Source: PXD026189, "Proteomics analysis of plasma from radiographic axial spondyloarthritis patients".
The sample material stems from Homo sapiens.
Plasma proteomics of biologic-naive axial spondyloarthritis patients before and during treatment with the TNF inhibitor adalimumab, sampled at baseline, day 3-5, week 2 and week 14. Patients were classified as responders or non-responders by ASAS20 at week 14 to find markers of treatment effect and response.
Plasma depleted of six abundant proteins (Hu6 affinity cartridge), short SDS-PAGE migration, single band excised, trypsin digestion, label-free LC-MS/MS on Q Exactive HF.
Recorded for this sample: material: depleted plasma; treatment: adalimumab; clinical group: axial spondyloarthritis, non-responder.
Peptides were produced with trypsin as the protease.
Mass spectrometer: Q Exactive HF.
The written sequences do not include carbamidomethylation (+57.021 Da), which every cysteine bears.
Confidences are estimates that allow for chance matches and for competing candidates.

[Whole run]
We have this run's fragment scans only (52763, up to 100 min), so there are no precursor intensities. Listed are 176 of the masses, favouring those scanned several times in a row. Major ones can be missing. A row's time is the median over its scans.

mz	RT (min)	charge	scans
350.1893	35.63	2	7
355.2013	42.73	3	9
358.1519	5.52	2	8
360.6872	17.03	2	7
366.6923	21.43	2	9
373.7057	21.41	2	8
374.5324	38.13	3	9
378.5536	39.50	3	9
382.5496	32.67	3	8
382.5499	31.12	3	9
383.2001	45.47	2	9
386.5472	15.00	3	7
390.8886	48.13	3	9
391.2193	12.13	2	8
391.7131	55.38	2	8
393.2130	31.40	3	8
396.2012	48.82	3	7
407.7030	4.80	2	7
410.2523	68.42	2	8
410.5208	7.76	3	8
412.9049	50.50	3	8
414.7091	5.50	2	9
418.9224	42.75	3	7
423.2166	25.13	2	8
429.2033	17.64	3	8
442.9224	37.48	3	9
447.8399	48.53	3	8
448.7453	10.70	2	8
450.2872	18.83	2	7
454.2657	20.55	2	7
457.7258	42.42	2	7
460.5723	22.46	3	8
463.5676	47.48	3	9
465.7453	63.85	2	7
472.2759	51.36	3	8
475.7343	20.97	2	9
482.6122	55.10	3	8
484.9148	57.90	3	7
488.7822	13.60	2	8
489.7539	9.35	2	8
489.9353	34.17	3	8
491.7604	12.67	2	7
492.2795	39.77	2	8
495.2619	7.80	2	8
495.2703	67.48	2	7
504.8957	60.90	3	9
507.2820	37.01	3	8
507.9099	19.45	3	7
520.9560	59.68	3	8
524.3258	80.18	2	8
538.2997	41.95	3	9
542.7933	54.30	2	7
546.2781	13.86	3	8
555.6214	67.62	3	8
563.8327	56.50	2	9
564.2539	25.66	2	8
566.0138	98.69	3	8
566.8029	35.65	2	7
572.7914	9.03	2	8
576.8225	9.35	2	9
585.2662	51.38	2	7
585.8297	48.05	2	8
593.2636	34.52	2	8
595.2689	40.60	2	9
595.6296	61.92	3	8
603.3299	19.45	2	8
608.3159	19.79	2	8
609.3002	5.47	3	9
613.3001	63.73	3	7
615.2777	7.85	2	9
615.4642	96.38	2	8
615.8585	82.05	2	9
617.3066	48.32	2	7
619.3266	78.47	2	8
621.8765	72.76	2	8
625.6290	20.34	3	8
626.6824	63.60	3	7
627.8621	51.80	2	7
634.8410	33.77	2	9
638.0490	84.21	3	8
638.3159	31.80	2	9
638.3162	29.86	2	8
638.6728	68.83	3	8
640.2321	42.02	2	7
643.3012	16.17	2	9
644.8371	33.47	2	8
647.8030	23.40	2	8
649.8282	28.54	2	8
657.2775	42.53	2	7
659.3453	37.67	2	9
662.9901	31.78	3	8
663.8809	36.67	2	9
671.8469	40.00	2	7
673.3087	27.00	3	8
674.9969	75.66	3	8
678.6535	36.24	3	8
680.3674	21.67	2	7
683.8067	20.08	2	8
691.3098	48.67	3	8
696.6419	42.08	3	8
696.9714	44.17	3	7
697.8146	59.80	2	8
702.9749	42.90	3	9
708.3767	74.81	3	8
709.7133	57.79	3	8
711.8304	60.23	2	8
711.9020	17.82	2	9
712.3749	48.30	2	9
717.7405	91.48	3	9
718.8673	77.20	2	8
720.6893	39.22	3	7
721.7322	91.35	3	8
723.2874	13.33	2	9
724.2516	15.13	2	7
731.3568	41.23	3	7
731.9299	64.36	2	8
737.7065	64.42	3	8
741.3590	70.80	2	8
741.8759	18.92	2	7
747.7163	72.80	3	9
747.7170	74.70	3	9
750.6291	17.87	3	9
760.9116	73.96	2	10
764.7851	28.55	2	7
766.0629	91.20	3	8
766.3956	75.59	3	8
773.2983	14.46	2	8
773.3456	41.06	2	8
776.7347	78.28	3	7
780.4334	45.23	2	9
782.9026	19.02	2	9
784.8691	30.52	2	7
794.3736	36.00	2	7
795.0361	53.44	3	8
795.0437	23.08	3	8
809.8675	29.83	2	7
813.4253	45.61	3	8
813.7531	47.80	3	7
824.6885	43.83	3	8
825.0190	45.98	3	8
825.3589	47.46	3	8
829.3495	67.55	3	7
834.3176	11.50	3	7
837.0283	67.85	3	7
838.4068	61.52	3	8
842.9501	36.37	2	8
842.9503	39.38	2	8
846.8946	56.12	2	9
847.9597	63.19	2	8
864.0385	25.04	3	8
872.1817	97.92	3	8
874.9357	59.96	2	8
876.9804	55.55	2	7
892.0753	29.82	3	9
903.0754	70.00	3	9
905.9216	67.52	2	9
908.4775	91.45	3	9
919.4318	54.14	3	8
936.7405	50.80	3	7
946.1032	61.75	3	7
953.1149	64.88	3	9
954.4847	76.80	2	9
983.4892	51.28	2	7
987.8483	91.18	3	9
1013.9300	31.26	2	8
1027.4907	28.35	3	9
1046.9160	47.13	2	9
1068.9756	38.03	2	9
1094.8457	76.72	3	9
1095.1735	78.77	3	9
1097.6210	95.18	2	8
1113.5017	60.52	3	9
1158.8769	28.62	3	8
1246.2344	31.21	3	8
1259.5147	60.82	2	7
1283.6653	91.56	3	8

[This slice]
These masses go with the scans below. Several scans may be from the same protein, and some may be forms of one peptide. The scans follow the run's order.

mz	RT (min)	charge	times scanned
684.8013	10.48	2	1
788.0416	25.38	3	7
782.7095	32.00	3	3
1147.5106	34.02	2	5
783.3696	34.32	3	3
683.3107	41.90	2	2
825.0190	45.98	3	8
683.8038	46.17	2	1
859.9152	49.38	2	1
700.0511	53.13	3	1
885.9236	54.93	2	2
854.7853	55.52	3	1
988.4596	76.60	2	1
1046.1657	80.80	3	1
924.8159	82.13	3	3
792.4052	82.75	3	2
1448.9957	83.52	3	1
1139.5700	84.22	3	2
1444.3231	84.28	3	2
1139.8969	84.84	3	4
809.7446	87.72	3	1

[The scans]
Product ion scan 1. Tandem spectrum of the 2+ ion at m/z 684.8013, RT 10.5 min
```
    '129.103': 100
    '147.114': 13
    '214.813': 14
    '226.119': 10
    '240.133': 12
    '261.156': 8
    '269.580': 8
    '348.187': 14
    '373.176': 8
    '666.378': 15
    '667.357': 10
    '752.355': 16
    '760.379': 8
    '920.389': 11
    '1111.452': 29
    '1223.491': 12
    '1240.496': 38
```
Explained peaks:
129.103	y1-H2O
1240.496	y10
1111.452	y9
752.355	y6
348.187	y3
147.114	y1
240.133	b2-H2O
373.176	b3
261.156	y2
Possible peptides:
  KEDEDFQESNK - 99%
Protein: Ceruloplasmin (CP, P00450)

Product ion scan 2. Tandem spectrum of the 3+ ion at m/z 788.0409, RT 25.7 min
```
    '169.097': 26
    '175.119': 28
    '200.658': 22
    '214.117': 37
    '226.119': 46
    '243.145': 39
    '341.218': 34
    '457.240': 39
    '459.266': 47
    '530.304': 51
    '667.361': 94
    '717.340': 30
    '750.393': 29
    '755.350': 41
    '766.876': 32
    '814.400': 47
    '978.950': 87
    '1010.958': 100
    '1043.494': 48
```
Explained peaks:
1010.958	y17(2+)
667.361	y6
978.950	y17-CH4SO(2+)
530.304	y5
459.266	y4
814.400	y7
243.145	internal NK
457.240	b4
214.117	b2
766.876	y13(2+)
175.119	y1
Possible peptides:
  VNKDDEEFIESNKM(ox)HAINGR - 90%
Protein: Ceruloplasmin (CP, P00450)

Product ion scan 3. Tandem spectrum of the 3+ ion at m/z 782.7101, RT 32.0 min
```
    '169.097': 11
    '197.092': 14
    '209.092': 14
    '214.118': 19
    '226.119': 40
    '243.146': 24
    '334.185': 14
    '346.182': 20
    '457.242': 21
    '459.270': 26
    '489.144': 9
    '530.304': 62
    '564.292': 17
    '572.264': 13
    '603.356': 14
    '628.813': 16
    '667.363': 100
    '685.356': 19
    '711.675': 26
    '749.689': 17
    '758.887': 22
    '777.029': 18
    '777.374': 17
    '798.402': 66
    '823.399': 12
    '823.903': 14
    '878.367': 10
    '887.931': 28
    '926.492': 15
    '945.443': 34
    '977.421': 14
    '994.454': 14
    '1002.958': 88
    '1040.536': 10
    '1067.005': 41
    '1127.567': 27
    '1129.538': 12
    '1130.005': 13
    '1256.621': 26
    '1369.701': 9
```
Compared with scan 2, this peptide measures about 15.99 Da lighter. Recurring here: that scan's b2, b4, y4, y5 and y6. Shifted by that mass, divided by the ion's charge: that scan's y7 to 798.402, y13(2+) to 758.887, y17(2+) to 1002.958.
Explained peaks:
667.363	y6
1002.958	y17(2+)
798.402	y7
530.304	y5
1067.005	y18(2+)
945.443	y16(2+)
887.931	y15(2+)
1127.567	y10
459.270	y4
1256.621	y11
711.675	y18(3+)
243.146	internal NK
758.887	y13(2+)
457.242	b4
346.182	y3
685.356	y12(2+)
214.118	b2
777.029	prec-NH3(3+)
564.292	y10(2+)
749.689	y19(3+)
628.813	y11(2+)
926.492	y8
197.092	b2-NH3
977.421	b8
334.185	y6(2+)
994.454	y17-NH3(2+)
823.903	y14(2+) isotope
572.264	b5
823.399	y14(2+)
1040.536	y9
489.144	internal DDEE
1369.701	y12
Possible peptides:
  VNKDDEEFIESNKMHAINGR - 99%
Protein: Ceruloplasmin (CP, P00450)

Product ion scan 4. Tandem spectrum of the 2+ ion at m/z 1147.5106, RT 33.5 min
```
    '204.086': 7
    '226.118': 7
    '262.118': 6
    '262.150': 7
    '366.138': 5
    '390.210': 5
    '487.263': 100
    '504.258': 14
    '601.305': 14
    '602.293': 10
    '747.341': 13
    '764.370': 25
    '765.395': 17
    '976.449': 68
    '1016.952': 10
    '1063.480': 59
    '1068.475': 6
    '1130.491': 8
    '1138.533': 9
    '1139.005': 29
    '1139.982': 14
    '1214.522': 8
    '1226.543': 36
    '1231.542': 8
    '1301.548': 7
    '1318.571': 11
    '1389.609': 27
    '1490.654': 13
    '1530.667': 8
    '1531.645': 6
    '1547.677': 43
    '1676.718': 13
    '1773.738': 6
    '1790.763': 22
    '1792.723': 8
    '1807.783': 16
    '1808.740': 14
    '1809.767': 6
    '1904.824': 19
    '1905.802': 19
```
Explained peaks:
487.263	y4
976.449	y8
1063.480	y9
1547.677	y13
1226.543	y10
1139.005	prec-NH3(2+)
1389.609	y11
764.370	y6
1790.763	y15
1904.824	b16
601.305	y5
504.258	b4
1676.718	y14
747.341	b6
1490.654	y12
1318.571	b11
1231.542	b10
1214.522	b10-NH3
262.150	y2
226.118	internal PQ
1301.548	b11-NH3
262.118	b2
1068.475	b9
1773.738	y15-NH3
390.210	b3
Possible peptides:
  FNKNNEGTYYSPN(deam)YNPQSR - 95%
Protein: Ceruloplasmin (CP, P00450)

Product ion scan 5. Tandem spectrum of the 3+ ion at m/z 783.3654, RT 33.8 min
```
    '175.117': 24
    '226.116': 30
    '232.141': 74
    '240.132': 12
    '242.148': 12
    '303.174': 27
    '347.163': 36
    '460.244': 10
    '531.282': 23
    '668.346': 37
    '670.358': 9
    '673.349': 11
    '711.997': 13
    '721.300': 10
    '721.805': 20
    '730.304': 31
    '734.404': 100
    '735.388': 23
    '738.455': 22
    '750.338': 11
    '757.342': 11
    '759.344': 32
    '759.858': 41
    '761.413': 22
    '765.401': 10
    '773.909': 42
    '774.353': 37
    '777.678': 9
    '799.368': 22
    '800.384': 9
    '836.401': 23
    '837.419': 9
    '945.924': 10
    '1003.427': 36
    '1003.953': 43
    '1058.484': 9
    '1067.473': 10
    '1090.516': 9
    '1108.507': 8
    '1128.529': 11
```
Explained peaks:
232.141	y2
668.346	y6
1003.427	y17(2+)
347.163	y3
175.117	y1
531.282	y5
750.338	y19(3+)
1067.473	y18(2+)
945.924	y16(2+)
460.244	y4
777.678	prec-NH3(3+)
1058.484	y18-H2O(2+)
Possible peptides:
  VN(deam)KDDEEFIESNKMHAIN(deam)GR - 80%
  VNKDDEEFIESNKMHAIN(deam)GR isolated at M+1 - 5%
Protein: Ceruloplasmin (CP, P00450)

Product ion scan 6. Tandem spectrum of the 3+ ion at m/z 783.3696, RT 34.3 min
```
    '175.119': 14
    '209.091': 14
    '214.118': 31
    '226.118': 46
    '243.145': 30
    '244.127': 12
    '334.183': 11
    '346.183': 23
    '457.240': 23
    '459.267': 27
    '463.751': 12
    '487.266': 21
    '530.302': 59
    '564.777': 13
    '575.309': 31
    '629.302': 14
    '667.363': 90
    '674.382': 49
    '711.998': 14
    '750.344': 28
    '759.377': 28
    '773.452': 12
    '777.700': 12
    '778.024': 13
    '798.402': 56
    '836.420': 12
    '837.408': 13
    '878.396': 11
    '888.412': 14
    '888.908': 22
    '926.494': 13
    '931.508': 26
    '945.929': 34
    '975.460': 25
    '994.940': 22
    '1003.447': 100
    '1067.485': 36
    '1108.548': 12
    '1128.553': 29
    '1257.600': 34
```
Explained peaks:
1003.447	y17(2+)
667.363	y6
530.302	y5
798.402	y7
1067.485	y18(2+)
1257.600	y11
945.929	y16(2+)
214.118	b2
243.145	internal NK
1128.553	y10
759.377	y13(2+)
459.267	y4
346.183	y3
457.240	b4
994.940	y17-NH3(2+)
888.908	y15(2+) isotope
711.998	y18(3+)
629.302	y11(2+)
175.119	y1
888.412	y15(2+)
926.494	y8
564.777	y10(2+)
463.751	y8(2+)
244.127	internal KD
334.183	y6(2+)
Possible peptides:
  VNKDDEEFIESN(deam)KMHAINGR isolated at M+1 - 90%
Protein: Ceruloplasmin (CP, P00450)

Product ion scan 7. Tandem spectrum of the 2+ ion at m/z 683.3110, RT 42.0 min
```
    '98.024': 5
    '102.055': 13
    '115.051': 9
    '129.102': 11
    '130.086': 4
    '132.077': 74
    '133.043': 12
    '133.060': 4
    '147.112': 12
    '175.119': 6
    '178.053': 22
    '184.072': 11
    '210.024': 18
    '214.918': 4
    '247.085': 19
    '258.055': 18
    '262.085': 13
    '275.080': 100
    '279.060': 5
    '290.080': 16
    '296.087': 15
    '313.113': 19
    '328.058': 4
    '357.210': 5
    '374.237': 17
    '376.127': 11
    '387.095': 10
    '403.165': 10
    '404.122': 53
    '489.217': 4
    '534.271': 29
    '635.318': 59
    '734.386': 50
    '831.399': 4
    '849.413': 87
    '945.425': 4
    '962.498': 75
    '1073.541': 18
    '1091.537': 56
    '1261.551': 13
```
Explained peaks:
275.080	b2
849.413	y7
962.498	y8
635.318	y5
1091.537	y9
404.122	b3
734.386	y6
534.271	y4
247.085	a2
258.055	b2-NH3
374.237	y3
290.080	internal CE
102.055	imm. E
262.085	internal TC
147.112	y1
133.043	imm. C(cam)
129.102	y1-H2O
376.127	a3
403.165	internal CEL
387.095	b3-NH3
357.210	y3-NH3
130.086	y1-NH3
831.399	y7-H2O
Possible peptides:
  NCELDVTCNIK - 99%
Protein: Coagulation factor IX (F9, P00740)

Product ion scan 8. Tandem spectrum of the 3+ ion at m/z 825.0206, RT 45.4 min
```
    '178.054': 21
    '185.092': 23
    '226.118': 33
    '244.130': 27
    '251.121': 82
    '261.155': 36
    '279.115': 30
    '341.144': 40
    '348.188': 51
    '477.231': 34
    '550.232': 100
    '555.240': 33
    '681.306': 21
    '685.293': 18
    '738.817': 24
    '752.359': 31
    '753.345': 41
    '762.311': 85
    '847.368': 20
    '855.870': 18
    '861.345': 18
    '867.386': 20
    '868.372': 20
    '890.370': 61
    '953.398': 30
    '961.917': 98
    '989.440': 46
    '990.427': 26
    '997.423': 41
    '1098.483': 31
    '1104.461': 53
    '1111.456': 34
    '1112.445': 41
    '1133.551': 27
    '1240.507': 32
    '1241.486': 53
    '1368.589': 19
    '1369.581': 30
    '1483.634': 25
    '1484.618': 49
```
Explained peaks: nothing assigned
Possible peptides: no reliable match

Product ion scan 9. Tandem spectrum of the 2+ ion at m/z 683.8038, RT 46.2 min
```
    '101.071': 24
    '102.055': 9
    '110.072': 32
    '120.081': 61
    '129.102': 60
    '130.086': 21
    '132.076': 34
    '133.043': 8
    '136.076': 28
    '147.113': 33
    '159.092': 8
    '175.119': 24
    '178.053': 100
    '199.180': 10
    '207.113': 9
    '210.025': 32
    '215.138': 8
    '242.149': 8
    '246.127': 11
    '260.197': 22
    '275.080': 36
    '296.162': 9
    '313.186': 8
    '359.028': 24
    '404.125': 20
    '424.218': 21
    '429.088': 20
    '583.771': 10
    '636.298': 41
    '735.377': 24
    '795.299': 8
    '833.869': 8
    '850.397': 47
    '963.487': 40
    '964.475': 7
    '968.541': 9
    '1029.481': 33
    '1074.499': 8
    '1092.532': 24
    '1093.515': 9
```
Against scan 7, the neutral mass is about 0.99 Da heavier. Recurring here: that scan's b2, b3 and y1. Shifted by that mass: that scan's y5 to 636.298, y6 to 735.377, y7 to 850.397, y8 to 963.487, y9 to 1092.532.
Explained peaks:
129.102	y1-H2O
850.397	y7
636.298	y5
963.487	y8
275.080	b2
147.113	y1
1092.532	y9
735.377	y6
260.197	y2
130.086	y1-NH3
404.125	b3
102.055	imm. E
133.043	imm. C(cam)
1074.499	y9-H2O
Possible peptides:
  NCELDVTCN(deam)IK - 98%
Protein: Coagulation factor IX (F9, P00740)

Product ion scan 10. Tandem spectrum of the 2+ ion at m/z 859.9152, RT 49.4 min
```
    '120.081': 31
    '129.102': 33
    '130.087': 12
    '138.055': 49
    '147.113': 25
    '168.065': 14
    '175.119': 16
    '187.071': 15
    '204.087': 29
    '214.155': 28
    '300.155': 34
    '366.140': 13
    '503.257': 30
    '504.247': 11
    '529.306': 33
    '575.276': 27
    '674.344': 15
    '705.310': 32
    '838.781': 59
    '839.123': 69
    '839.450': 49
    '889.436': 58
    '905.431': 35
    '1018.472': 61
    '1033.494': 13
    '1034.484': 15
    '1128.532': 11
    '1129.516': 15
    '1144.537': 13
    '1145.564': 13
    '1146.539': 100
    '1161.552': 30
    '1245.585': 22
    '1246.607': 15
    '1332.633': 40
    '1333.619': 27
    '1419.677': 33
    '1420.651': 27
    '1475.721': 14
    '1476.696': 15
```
Explained peaks:
1146.539	y10
1018.472	y9
889.436	y8
1332.633	y12
300.155	b3
1419.677	y13
575.276	y5
175.119	y1
674.344	y6
1129.516	y10-NH3
187.071	b2
1144.537	b11
504.247	y4
1128.532	y10-H2O
Possible peptides:
  DALSSVQESQVAQ(deam)Q(deam)AR - 90%
Protein: Apolipoprotein C-III (APOC3, P02656)

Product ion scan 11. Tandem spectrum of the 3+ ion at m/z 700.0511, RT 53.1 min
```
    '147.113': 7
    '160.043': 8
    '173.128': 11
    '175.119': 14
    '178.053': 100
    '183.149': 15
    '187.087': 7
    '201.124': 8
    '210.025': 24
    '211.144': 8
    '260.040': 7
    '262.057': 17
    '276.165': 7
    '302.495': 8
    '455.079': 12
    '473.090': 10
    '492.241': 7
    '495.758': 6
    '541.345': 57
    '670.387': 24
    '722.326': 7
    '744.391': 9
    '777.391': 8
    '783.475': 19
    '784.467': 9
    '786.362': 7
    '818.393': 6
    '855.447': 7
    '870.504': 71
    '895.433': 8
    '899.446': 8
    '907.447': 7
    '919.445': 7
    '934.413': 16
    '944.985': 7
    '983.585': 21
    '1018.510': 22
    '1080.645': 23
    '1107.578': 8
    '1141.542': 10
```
Explained peaks:
870.504	y8
541.345	y5
670.387	y6
1080.645	y10
1018.510	b9
983.585	y9
783.475	y7
183.149	internal PL-CO
175.119	y1
173.128	a2
211.144	internal PL
201.124	b2
855.447	b8
Possible peptides:
  VTFHNKGAYPLSIEPIGVR - 99%
Protein: Ceruloplasmin (CP, P00450)

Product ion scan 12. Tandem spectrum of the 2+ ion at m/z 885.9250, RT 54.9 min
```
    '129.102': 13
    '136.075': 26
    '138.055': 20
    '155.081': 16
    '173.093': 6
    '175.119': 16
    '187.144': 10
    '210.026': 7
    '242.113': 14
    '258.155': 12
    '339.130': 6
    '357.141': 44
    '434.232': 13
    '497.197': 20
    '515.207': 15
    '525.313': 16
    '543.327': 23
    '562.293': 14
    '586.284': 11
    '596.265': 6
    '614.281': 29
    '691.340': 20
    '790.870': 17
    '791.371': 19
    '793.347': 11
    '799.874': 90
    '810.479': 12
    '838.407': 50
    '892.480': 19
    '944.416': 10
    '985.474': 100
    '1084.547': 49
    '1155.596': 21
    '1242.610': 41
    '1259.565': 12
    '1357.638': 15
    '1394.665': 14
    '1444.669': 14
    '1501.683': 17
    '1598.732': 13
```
Explained peaks:
985.474	y8
799.874	y15(2+)
838.407	y7
1084.547	y9
357.141	internal PGSD
1242.610	y11
1155.596	y10
691.340	y6
791.371	y15-NH3(2+)
1501.683	y14
790.870	y15-H2O(2+)
175.119	y1
155.081	b2-H2O
1357.638	y12
515.207	internal PGSDSA
1444.669	y13
562.293	y5
242.113	internal PGS
434.232	y4
1598.732	y15
258.155	y2-H2O
173.093	b2
Possible peptides:
  TAPGSDSAVFFEQGTTR - 90%
Protein: Ceruloplasmin (CP, P00450)

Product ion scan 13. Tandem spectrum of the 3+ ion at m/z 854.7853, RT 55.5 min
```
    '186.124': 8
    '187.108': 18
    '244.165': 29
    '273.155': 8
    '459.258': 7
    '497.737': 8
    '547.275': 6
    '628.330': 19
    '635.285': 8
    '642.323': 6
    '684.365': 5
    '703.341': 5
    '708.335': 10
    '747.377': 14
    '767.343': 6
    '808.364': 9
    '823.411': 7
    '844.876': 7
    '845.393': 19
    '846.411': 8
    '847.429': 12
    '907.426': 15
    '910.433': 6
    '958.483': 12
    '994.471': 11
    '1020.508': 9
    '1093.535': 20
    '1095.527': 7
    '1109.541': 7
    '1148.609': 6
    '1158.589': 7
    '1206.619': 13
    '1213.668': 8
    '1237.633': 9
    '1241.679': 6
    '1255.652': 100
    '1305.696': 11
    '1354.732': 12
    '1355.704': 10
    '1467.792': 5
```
Explained peaks: nothing assigned
Possible peptides: no confident match

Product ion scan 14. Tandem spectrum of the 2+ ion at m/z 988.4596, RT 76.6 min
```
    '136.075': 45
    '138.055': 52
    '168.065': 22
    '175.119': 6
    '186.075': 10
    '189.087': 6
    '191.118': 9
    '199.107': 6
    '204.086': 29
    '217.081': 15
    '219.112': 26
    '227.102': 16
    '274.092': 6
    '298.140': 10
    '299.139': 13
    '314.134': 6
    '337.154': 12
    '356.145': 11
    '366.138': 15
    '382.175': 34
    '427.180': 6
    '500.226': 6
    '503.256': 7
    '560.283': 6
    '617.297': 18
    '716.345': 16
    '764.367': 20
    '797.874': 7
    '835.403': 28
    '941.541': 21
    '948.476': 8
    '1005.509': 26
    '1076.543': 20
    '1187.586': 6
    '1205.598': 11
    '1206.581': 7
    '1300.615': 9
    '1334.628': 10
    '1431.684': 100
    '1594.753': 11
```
Explained peaks:
1431.684	y15
136.075	imm. Y
382.175	b3
835.403	y9
219.112	b2
1005.509	y11
764.367	y8
1076.543	y12
617.297	y7
227.102	internal PE
716.345	y15(2+)
1594.753	y16
1205.598	y13
356.145	internal PEE
1334.628	y14
191.118	a2
797.874	y16(2+)
503.256	y5
560.283	y6
1187.586	y13-H2O
175.119	y1
199.107	internal PE-CO
427.180	internal PEEA
Possible peptides:
  AFYYPEEAGLAFGGPGSSR - 99%
Protein: Dopamine beta-hydroxylase (DBH, P09172)

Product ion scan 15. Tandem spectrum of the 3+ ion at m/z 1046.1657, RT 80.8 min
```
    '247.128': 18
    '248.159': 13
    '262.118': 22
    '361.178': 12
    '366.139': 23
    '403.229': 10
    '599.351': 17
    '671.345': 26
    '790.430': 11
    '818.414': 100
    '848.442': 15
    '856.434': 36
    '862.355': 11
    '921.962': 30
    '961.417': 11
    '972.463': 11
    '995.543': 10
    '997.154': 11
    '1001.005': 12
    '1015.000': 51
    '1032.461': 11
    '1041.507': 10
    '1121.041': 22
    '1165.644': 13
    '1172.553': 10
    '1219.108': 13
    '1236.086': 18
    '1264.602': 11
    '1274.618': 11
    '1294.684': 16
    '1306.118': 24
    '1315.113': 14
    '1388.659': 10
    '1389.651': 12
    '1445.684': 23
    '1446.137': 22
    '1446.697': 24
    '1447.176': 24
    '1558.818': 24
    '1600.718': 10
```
Explained peaks:
818.414	b7
1015.000	b17(2+)
921.962	b16(2+)
671.345	b6
1306.118	b23-H2O(2+)
1558.818	b14
1445.684	b25(2+)
1121.041	b19(2+)
262.118	internal FN
247.128	y2
1236.086	b21(2+)
848.442	b15(2+)
1315.113	b23(2+)
1264.602	b22(2+)
1388.659	b24(2+)
Possible peptides:
  RDTANLFPQTSLTLHM(ox)WPDTEGTFNVE - 85%
Protein: Ceruloplasmin (CP, P00450)

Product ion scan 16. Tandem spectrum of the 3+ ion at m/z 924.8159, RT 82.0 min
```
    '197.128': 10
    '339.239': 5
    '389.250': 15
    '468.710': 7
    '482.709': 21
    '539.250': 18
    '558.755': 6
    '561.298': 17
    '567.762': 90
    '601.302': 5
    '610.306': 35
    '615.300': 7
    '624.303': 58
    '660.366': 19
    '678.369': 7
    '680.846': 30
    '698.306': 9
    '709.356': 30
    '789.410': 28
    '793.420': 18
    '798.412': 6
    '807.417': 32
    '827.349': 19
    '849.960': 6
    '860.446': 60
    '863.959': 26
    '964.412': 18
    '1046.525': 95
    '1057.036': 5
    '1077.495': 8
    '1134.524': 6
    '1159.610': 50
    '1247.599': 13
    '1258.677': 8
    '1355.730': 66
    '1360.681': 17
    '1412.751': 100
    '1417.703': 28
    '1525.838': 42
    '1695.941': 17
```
Explained peaks:
1412.751	y13
1046.525	y9
567.762	b10(2+)
1355.730	y12
860.446	y8
624.303	b11(2+)
1159.610	y10
1525.838	y14
807.417	b15(2+)
709.356	b13(2+)
680.846	b12(2+)
789.410	y7
1417.703	b13
863.959	b16(2+)
482.709	b8(2+)
827.349	b7
660.366	y6
539.250	b9(2+)
964.412	b8
1695.941	y16
561.298	y5
1360.681	b12
389.250	y3
1247.599	b11
197.128	internal PV
698.306	b6
1077.495	b9
1258.677	y11
678.369	y12(2+)
615.300	b11-H2O(2+)
558.755	b10-H2O(2+)
798.412	b15-H2O(2+)
1134.524	b10
1057.036	b19(2+)
Possible peptides:
  ERGPEEEHLGILGPVIWAEVGDTIR - 99%
Protein: Ceruloplasmin (CP, P00450)

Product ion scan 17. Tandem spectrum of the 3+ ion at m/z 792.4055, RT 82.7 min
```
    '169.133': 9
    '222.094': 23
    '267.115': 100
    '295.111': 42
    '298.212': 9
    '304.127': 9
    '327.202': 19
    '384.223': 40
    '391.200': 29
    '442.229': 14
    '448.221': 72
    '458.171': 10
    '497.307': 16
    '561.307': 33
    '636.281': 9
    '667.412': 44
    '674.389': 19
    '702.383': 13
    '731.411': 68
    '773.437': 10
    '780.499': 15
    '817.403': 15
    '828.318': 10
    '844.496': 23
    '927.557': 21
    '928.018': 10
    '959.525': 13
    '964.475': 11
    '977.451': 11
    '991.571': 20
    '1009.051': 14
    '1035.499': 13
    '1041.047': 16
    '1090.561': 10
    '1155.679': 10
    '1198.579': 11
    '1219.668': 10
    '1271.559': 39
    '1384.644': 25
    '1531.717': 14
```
Explained peaks: nothing assigned
Possible peptides: no confident match

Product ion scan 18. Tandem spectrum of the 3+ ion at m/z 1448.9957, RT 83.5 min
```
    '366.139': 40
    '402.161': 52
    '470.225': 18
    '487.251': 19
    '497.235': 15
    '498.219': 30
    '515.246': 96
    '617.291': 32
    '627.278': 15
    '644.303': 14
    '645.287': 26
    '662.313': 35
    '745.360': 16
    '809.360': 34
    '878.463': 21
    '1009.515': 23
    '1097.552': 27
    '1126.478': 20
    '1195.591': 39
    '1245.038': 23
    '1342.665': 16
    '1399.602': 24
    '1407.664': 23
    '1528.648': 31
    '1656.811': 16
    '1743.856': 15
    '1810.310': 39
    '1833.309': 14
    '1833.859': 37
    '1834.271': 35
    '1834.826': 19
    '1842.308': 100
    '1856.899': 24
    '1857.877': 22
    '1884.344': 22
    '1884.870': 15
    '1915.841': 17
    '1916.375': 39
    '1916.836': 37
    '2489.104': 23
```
Explained peaks:
1842.308	y32(2+)
515.246	b5
402.161	b4
662.313	b6
809.360	y7
1528.648	y13
498.219	b5-NH3
645.287	b6-NH3
1856.899	b16
1399.602	y12
2489.104	y22
1245.038	y22(2+)
1126.478	y10
487.251	a5
1915.841	y33(2+)
745.360	y7-CH4SO
497.235	b5-H2O
1833.309	y32-H2O(2+)
644.303	b6-H2O
Possible peptides:
  DTANLFPQTSLTLHMWPDTEGTFNVECLTTDHYTGGM(ox)K - 60%
Protein: Ceruloplasmin (CP, P00450), if the peptide is right

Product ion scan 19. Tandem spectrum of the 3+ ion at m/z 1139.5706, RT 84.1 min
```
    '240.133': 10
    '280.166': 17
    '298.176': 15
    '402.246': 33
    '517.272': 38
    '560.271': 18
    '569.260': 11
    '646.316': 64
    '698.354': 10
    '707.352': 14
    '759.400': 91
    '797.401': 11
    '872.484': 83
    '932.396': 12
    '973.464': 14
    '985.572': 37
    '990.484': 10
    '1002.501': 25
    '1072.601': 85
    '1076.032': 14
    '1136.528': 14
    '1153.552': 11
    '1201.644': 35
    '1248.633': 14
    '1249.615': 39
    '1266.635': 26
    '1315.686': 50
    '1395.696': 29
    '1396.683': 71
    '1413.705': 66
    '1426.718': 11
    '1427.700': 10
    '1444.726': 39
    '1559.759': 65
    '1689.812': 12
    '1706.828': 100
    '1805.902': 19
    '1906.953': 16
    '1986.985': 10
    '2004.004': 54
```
Explained peaks:
1706.828	y14
759.400	y6
1072.601	y9
872.484	y7
1396.683	b11-NH3
1413.705	b11
1559.759	y13
646.316	y5
2004.004	y17
1315.686	y11
1444.726	y12
1249.615	b10-NH3
517.272	y4
985.572	y8
1201.644	y10
402.246	y3
1395.696	b11-H2O
1266.635	b10
1002.501	y17(2+)
1805.902	y15
560.271	internal PTVFD
280.166	internal PTV-H2O
1906.953	y16
298.176	internal PTV
707.352	b11(2+)
1248.633	b10-H2O
973.464	b8-NH3
1136.528	b9-NH3
1076.032	y18(2+)
1689.812	y14-NH3
1426.718	y12-H2O
569.260	b5-NH3
1153.552	b9
797.401	b13-H2O(2+)
990.484	b8
1427.700	y12-NH3
1986.985	y17-NH3
698.354	b11-H2O(2+)
240.133	b2-NH3
Possible peptides:
  QKDVDKEFYLFPTVFDENESLLLEDNIR - 99%
Protein: Ceruloplasmin (CP, P00450)

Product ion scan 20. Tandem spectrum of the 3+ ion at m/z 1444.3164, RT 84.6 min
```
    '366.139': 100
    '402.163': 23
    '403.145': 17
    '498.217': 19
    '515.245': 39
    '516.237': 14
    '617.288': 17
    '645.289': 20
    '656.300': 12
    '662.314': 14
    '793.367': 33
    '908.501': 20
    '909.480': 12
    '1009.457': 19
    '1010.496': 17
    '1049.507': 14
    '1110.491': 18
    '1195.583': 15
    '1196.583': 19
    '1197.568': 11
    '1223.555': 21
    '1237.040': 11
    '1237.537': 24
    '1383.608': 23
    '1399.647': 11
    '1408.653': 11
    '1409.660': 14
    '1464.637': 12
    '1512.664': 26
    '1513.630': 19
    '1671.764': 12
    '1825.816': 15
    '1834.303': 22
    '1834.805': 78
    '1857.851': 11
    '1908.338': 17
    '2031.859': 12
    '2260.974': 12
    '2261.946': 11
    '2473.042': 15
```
Explained peaks:
1834.805	y32(2+)
515.245	b5
793.367	y7
1512.664	y13
1237.537	y22(2+)
1383.608	y12
402.163	b4
1223.555	y11
645.289	b6-NH3
498.217	b5-NH3
1009.457	y9
1110.491	y10
403.145	internal DTEG
1908.338	y33(2+)
1825.816	y32-H2O(2+)
662.314	b6
1409.660	b25(2+)
656.300	y6
1464.637	y25(2+)
1671.764	y29(2+)
2031.859	y18
2261.946	y20
Possible peptides:
  DTANLFPQTSLTLHMWPDTEGTFN(deam)VECLTTDHYTGGMK isolated at M+1 - 90%
Protein: Ceruloplasmin (CP, P00450)

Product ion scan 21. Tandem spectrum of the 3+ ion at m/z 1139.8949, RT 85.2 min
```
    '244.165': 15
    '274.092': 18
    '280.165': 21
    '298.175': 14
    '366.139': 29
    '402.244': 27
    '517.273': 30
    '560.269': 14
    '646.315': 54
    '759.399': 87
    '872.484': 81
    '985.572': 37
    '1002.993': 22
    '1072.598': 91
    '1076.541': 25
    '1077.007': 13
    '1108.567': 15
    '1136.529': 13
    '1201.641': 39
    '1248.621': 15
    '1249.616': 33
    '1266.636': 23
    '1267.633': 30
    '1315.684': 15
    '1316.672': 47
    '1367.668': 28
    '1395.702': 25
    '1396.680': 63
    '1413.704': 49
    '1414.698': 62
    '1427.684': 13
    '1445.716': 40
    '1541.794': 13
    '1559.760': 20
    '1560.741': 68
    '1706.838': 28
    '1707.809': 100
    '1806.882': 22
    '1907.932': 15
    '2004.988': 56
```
Compared with scan 19, this peptide measures about 0.97 Da heavier. Recurring here: scan 19's y3, y4, y5, y6, y7, y8, y9 and y10. Shifted by that mass: that scan's y11 to 1316.672, y12 to 1445.716, y13 to 1560.741, y14 to 1707.809, y15 to 1806.882.
Explained peaks:
1707.809	y14
1072.598	y9
759.399	y6
872.484	y7
1560.741	y13
1396.680	b11-NH3
1414.698	b11 isotope
2004.988	y17
646.315	y5
1413.704	b11
1316.672	y11
1445.716	y12
1201.641	y10
985.572	y8
1249.616	b10-NH3
517.273	y4
1267.633	b10 isotope
402.244	y3
1395.702	b11-H2O
1076.541	y18(2+)
1266.636	b10
1002.993	y17(2+)
1806.882	y15
280.165	internal PTV-H2O
1248.621	b10-H2O
1907.932	y16
560.269	internal PTVFD
298.175	internal PTV
1136.529	b9-NH3
Possible peptides:
  QKDVDKEFYLFPTVFDEN(deam)ESLLLEDNIR - 98%
Protein: Ceruloplasmin (CP, P00450)

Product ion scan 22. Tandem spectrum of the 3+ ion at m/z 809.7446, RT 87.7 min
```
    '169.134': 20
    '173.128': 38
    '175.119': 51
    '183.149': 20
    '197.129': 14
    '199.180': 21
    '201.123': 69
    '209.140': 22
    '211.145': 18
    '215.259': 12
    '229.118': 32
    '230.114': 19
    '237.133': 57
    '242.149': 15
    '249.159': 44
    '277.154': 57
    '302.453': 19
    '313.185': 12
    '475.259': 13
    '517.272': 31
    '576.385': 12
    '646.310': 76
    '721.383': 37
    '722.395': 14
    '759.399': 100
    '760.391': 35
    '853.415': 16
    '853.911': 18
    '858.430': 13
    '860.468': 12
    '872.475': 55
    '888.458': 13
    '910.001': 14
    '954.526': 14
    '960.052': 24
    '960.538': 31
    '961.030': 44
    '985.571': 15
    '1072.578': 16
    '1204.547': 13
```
Relative to scan 19, the neutral mass is about 989.48 Da lighter. Recurring here: scan 19's y4, y5, y6, y7, y8 and y9. Shifted by that mass: that scan's b10 to 277.154 (b2 here).
Explained peaks:
759.399	y6
646.310	y5
201.123	internal TV
277.154	b2
872.475	y7
175.119	y1
249.159	a2
173.128	internal TV-CO
721.383	b6
517.272	y4
853.911	y14(2+)
1072.578	y9
985.571	y8
Possible peptides:
  YLFPTVFDENESLLLEDNIR - 90%
Protein: Ceruloplasmin (CP, P00450)

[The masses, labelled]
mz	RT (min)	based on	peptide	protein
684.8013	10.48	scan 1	KEDEDFQESNK	CP
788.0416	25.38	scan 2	VNKDDEEFIESNKM(ox)HAINGR	CP
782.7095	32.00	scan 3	VNKDDEEFIESNKMHAINGR	CP
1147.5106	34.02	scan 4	FNKNNEGTYYSPN(deam)YNPQSR	CP
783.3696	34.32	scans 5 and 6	VNKDDEEFIESN(deam)KMHAINGR isolated at M+1	CP
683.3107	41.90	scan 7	NCELDVTCNIK	F9
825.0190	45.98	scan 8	unlabelled	-
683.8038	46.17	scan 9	NCELDVTCN(deam)IK	F9
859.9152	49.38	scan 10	DALSSVQESQVAQ(deam)Q(deam)AR	APOC3
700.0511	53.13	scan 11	VTFHNKGAYPLSIEPIGVR	CP
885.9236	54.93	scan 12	TAPGSDSAVFFEQGTTR	CP
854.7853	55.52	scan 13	unlabelled	-
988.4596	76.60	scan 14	AFYYPEEAGLAFGGPGSSR	DBH
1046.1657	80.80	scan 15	RDTANLFPQTSLTLHM(ox)WPDTEGTFNVE	CP
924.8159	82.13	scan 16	ERGPEEEHLGILGPVIWAEVGDTIR	CP
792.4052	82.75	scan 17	unlabelled	-
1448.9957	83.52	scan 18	DTANLFPQTSLTLHMWPDTEGTFNVECLTTDHYTGGM(ox)K (uncertain)	CP, if the peptide is right
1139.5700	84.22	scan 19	QKDVDKEFYLFPTVFDENESLLLEDNIR	CP
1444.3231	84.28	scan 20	DTANLFPQTSLTLHMWPDTEGTFN(deam)VECLTTDHYTGGMK isolated at M+1	CP
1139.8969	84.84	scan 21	QKDVDKEFYLFPTVFDEN(deam)ESLLLEDNIR	CP
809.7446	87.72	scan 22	YLFPTVFDENESLLLEDNIR	CP

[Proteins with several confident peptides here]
- Scans 1, 2, 3, 4, 5, 6, 11, 12, 15, 16, 19, 20, 21 and 22: 10 peptides of Ceruloplasmin (CP, P00450). These scans cover residues 399-415, 438-500, 571-598, 609-619, 672-710 and 945-964 of its 1065 residues. Scan 18 may belong here too.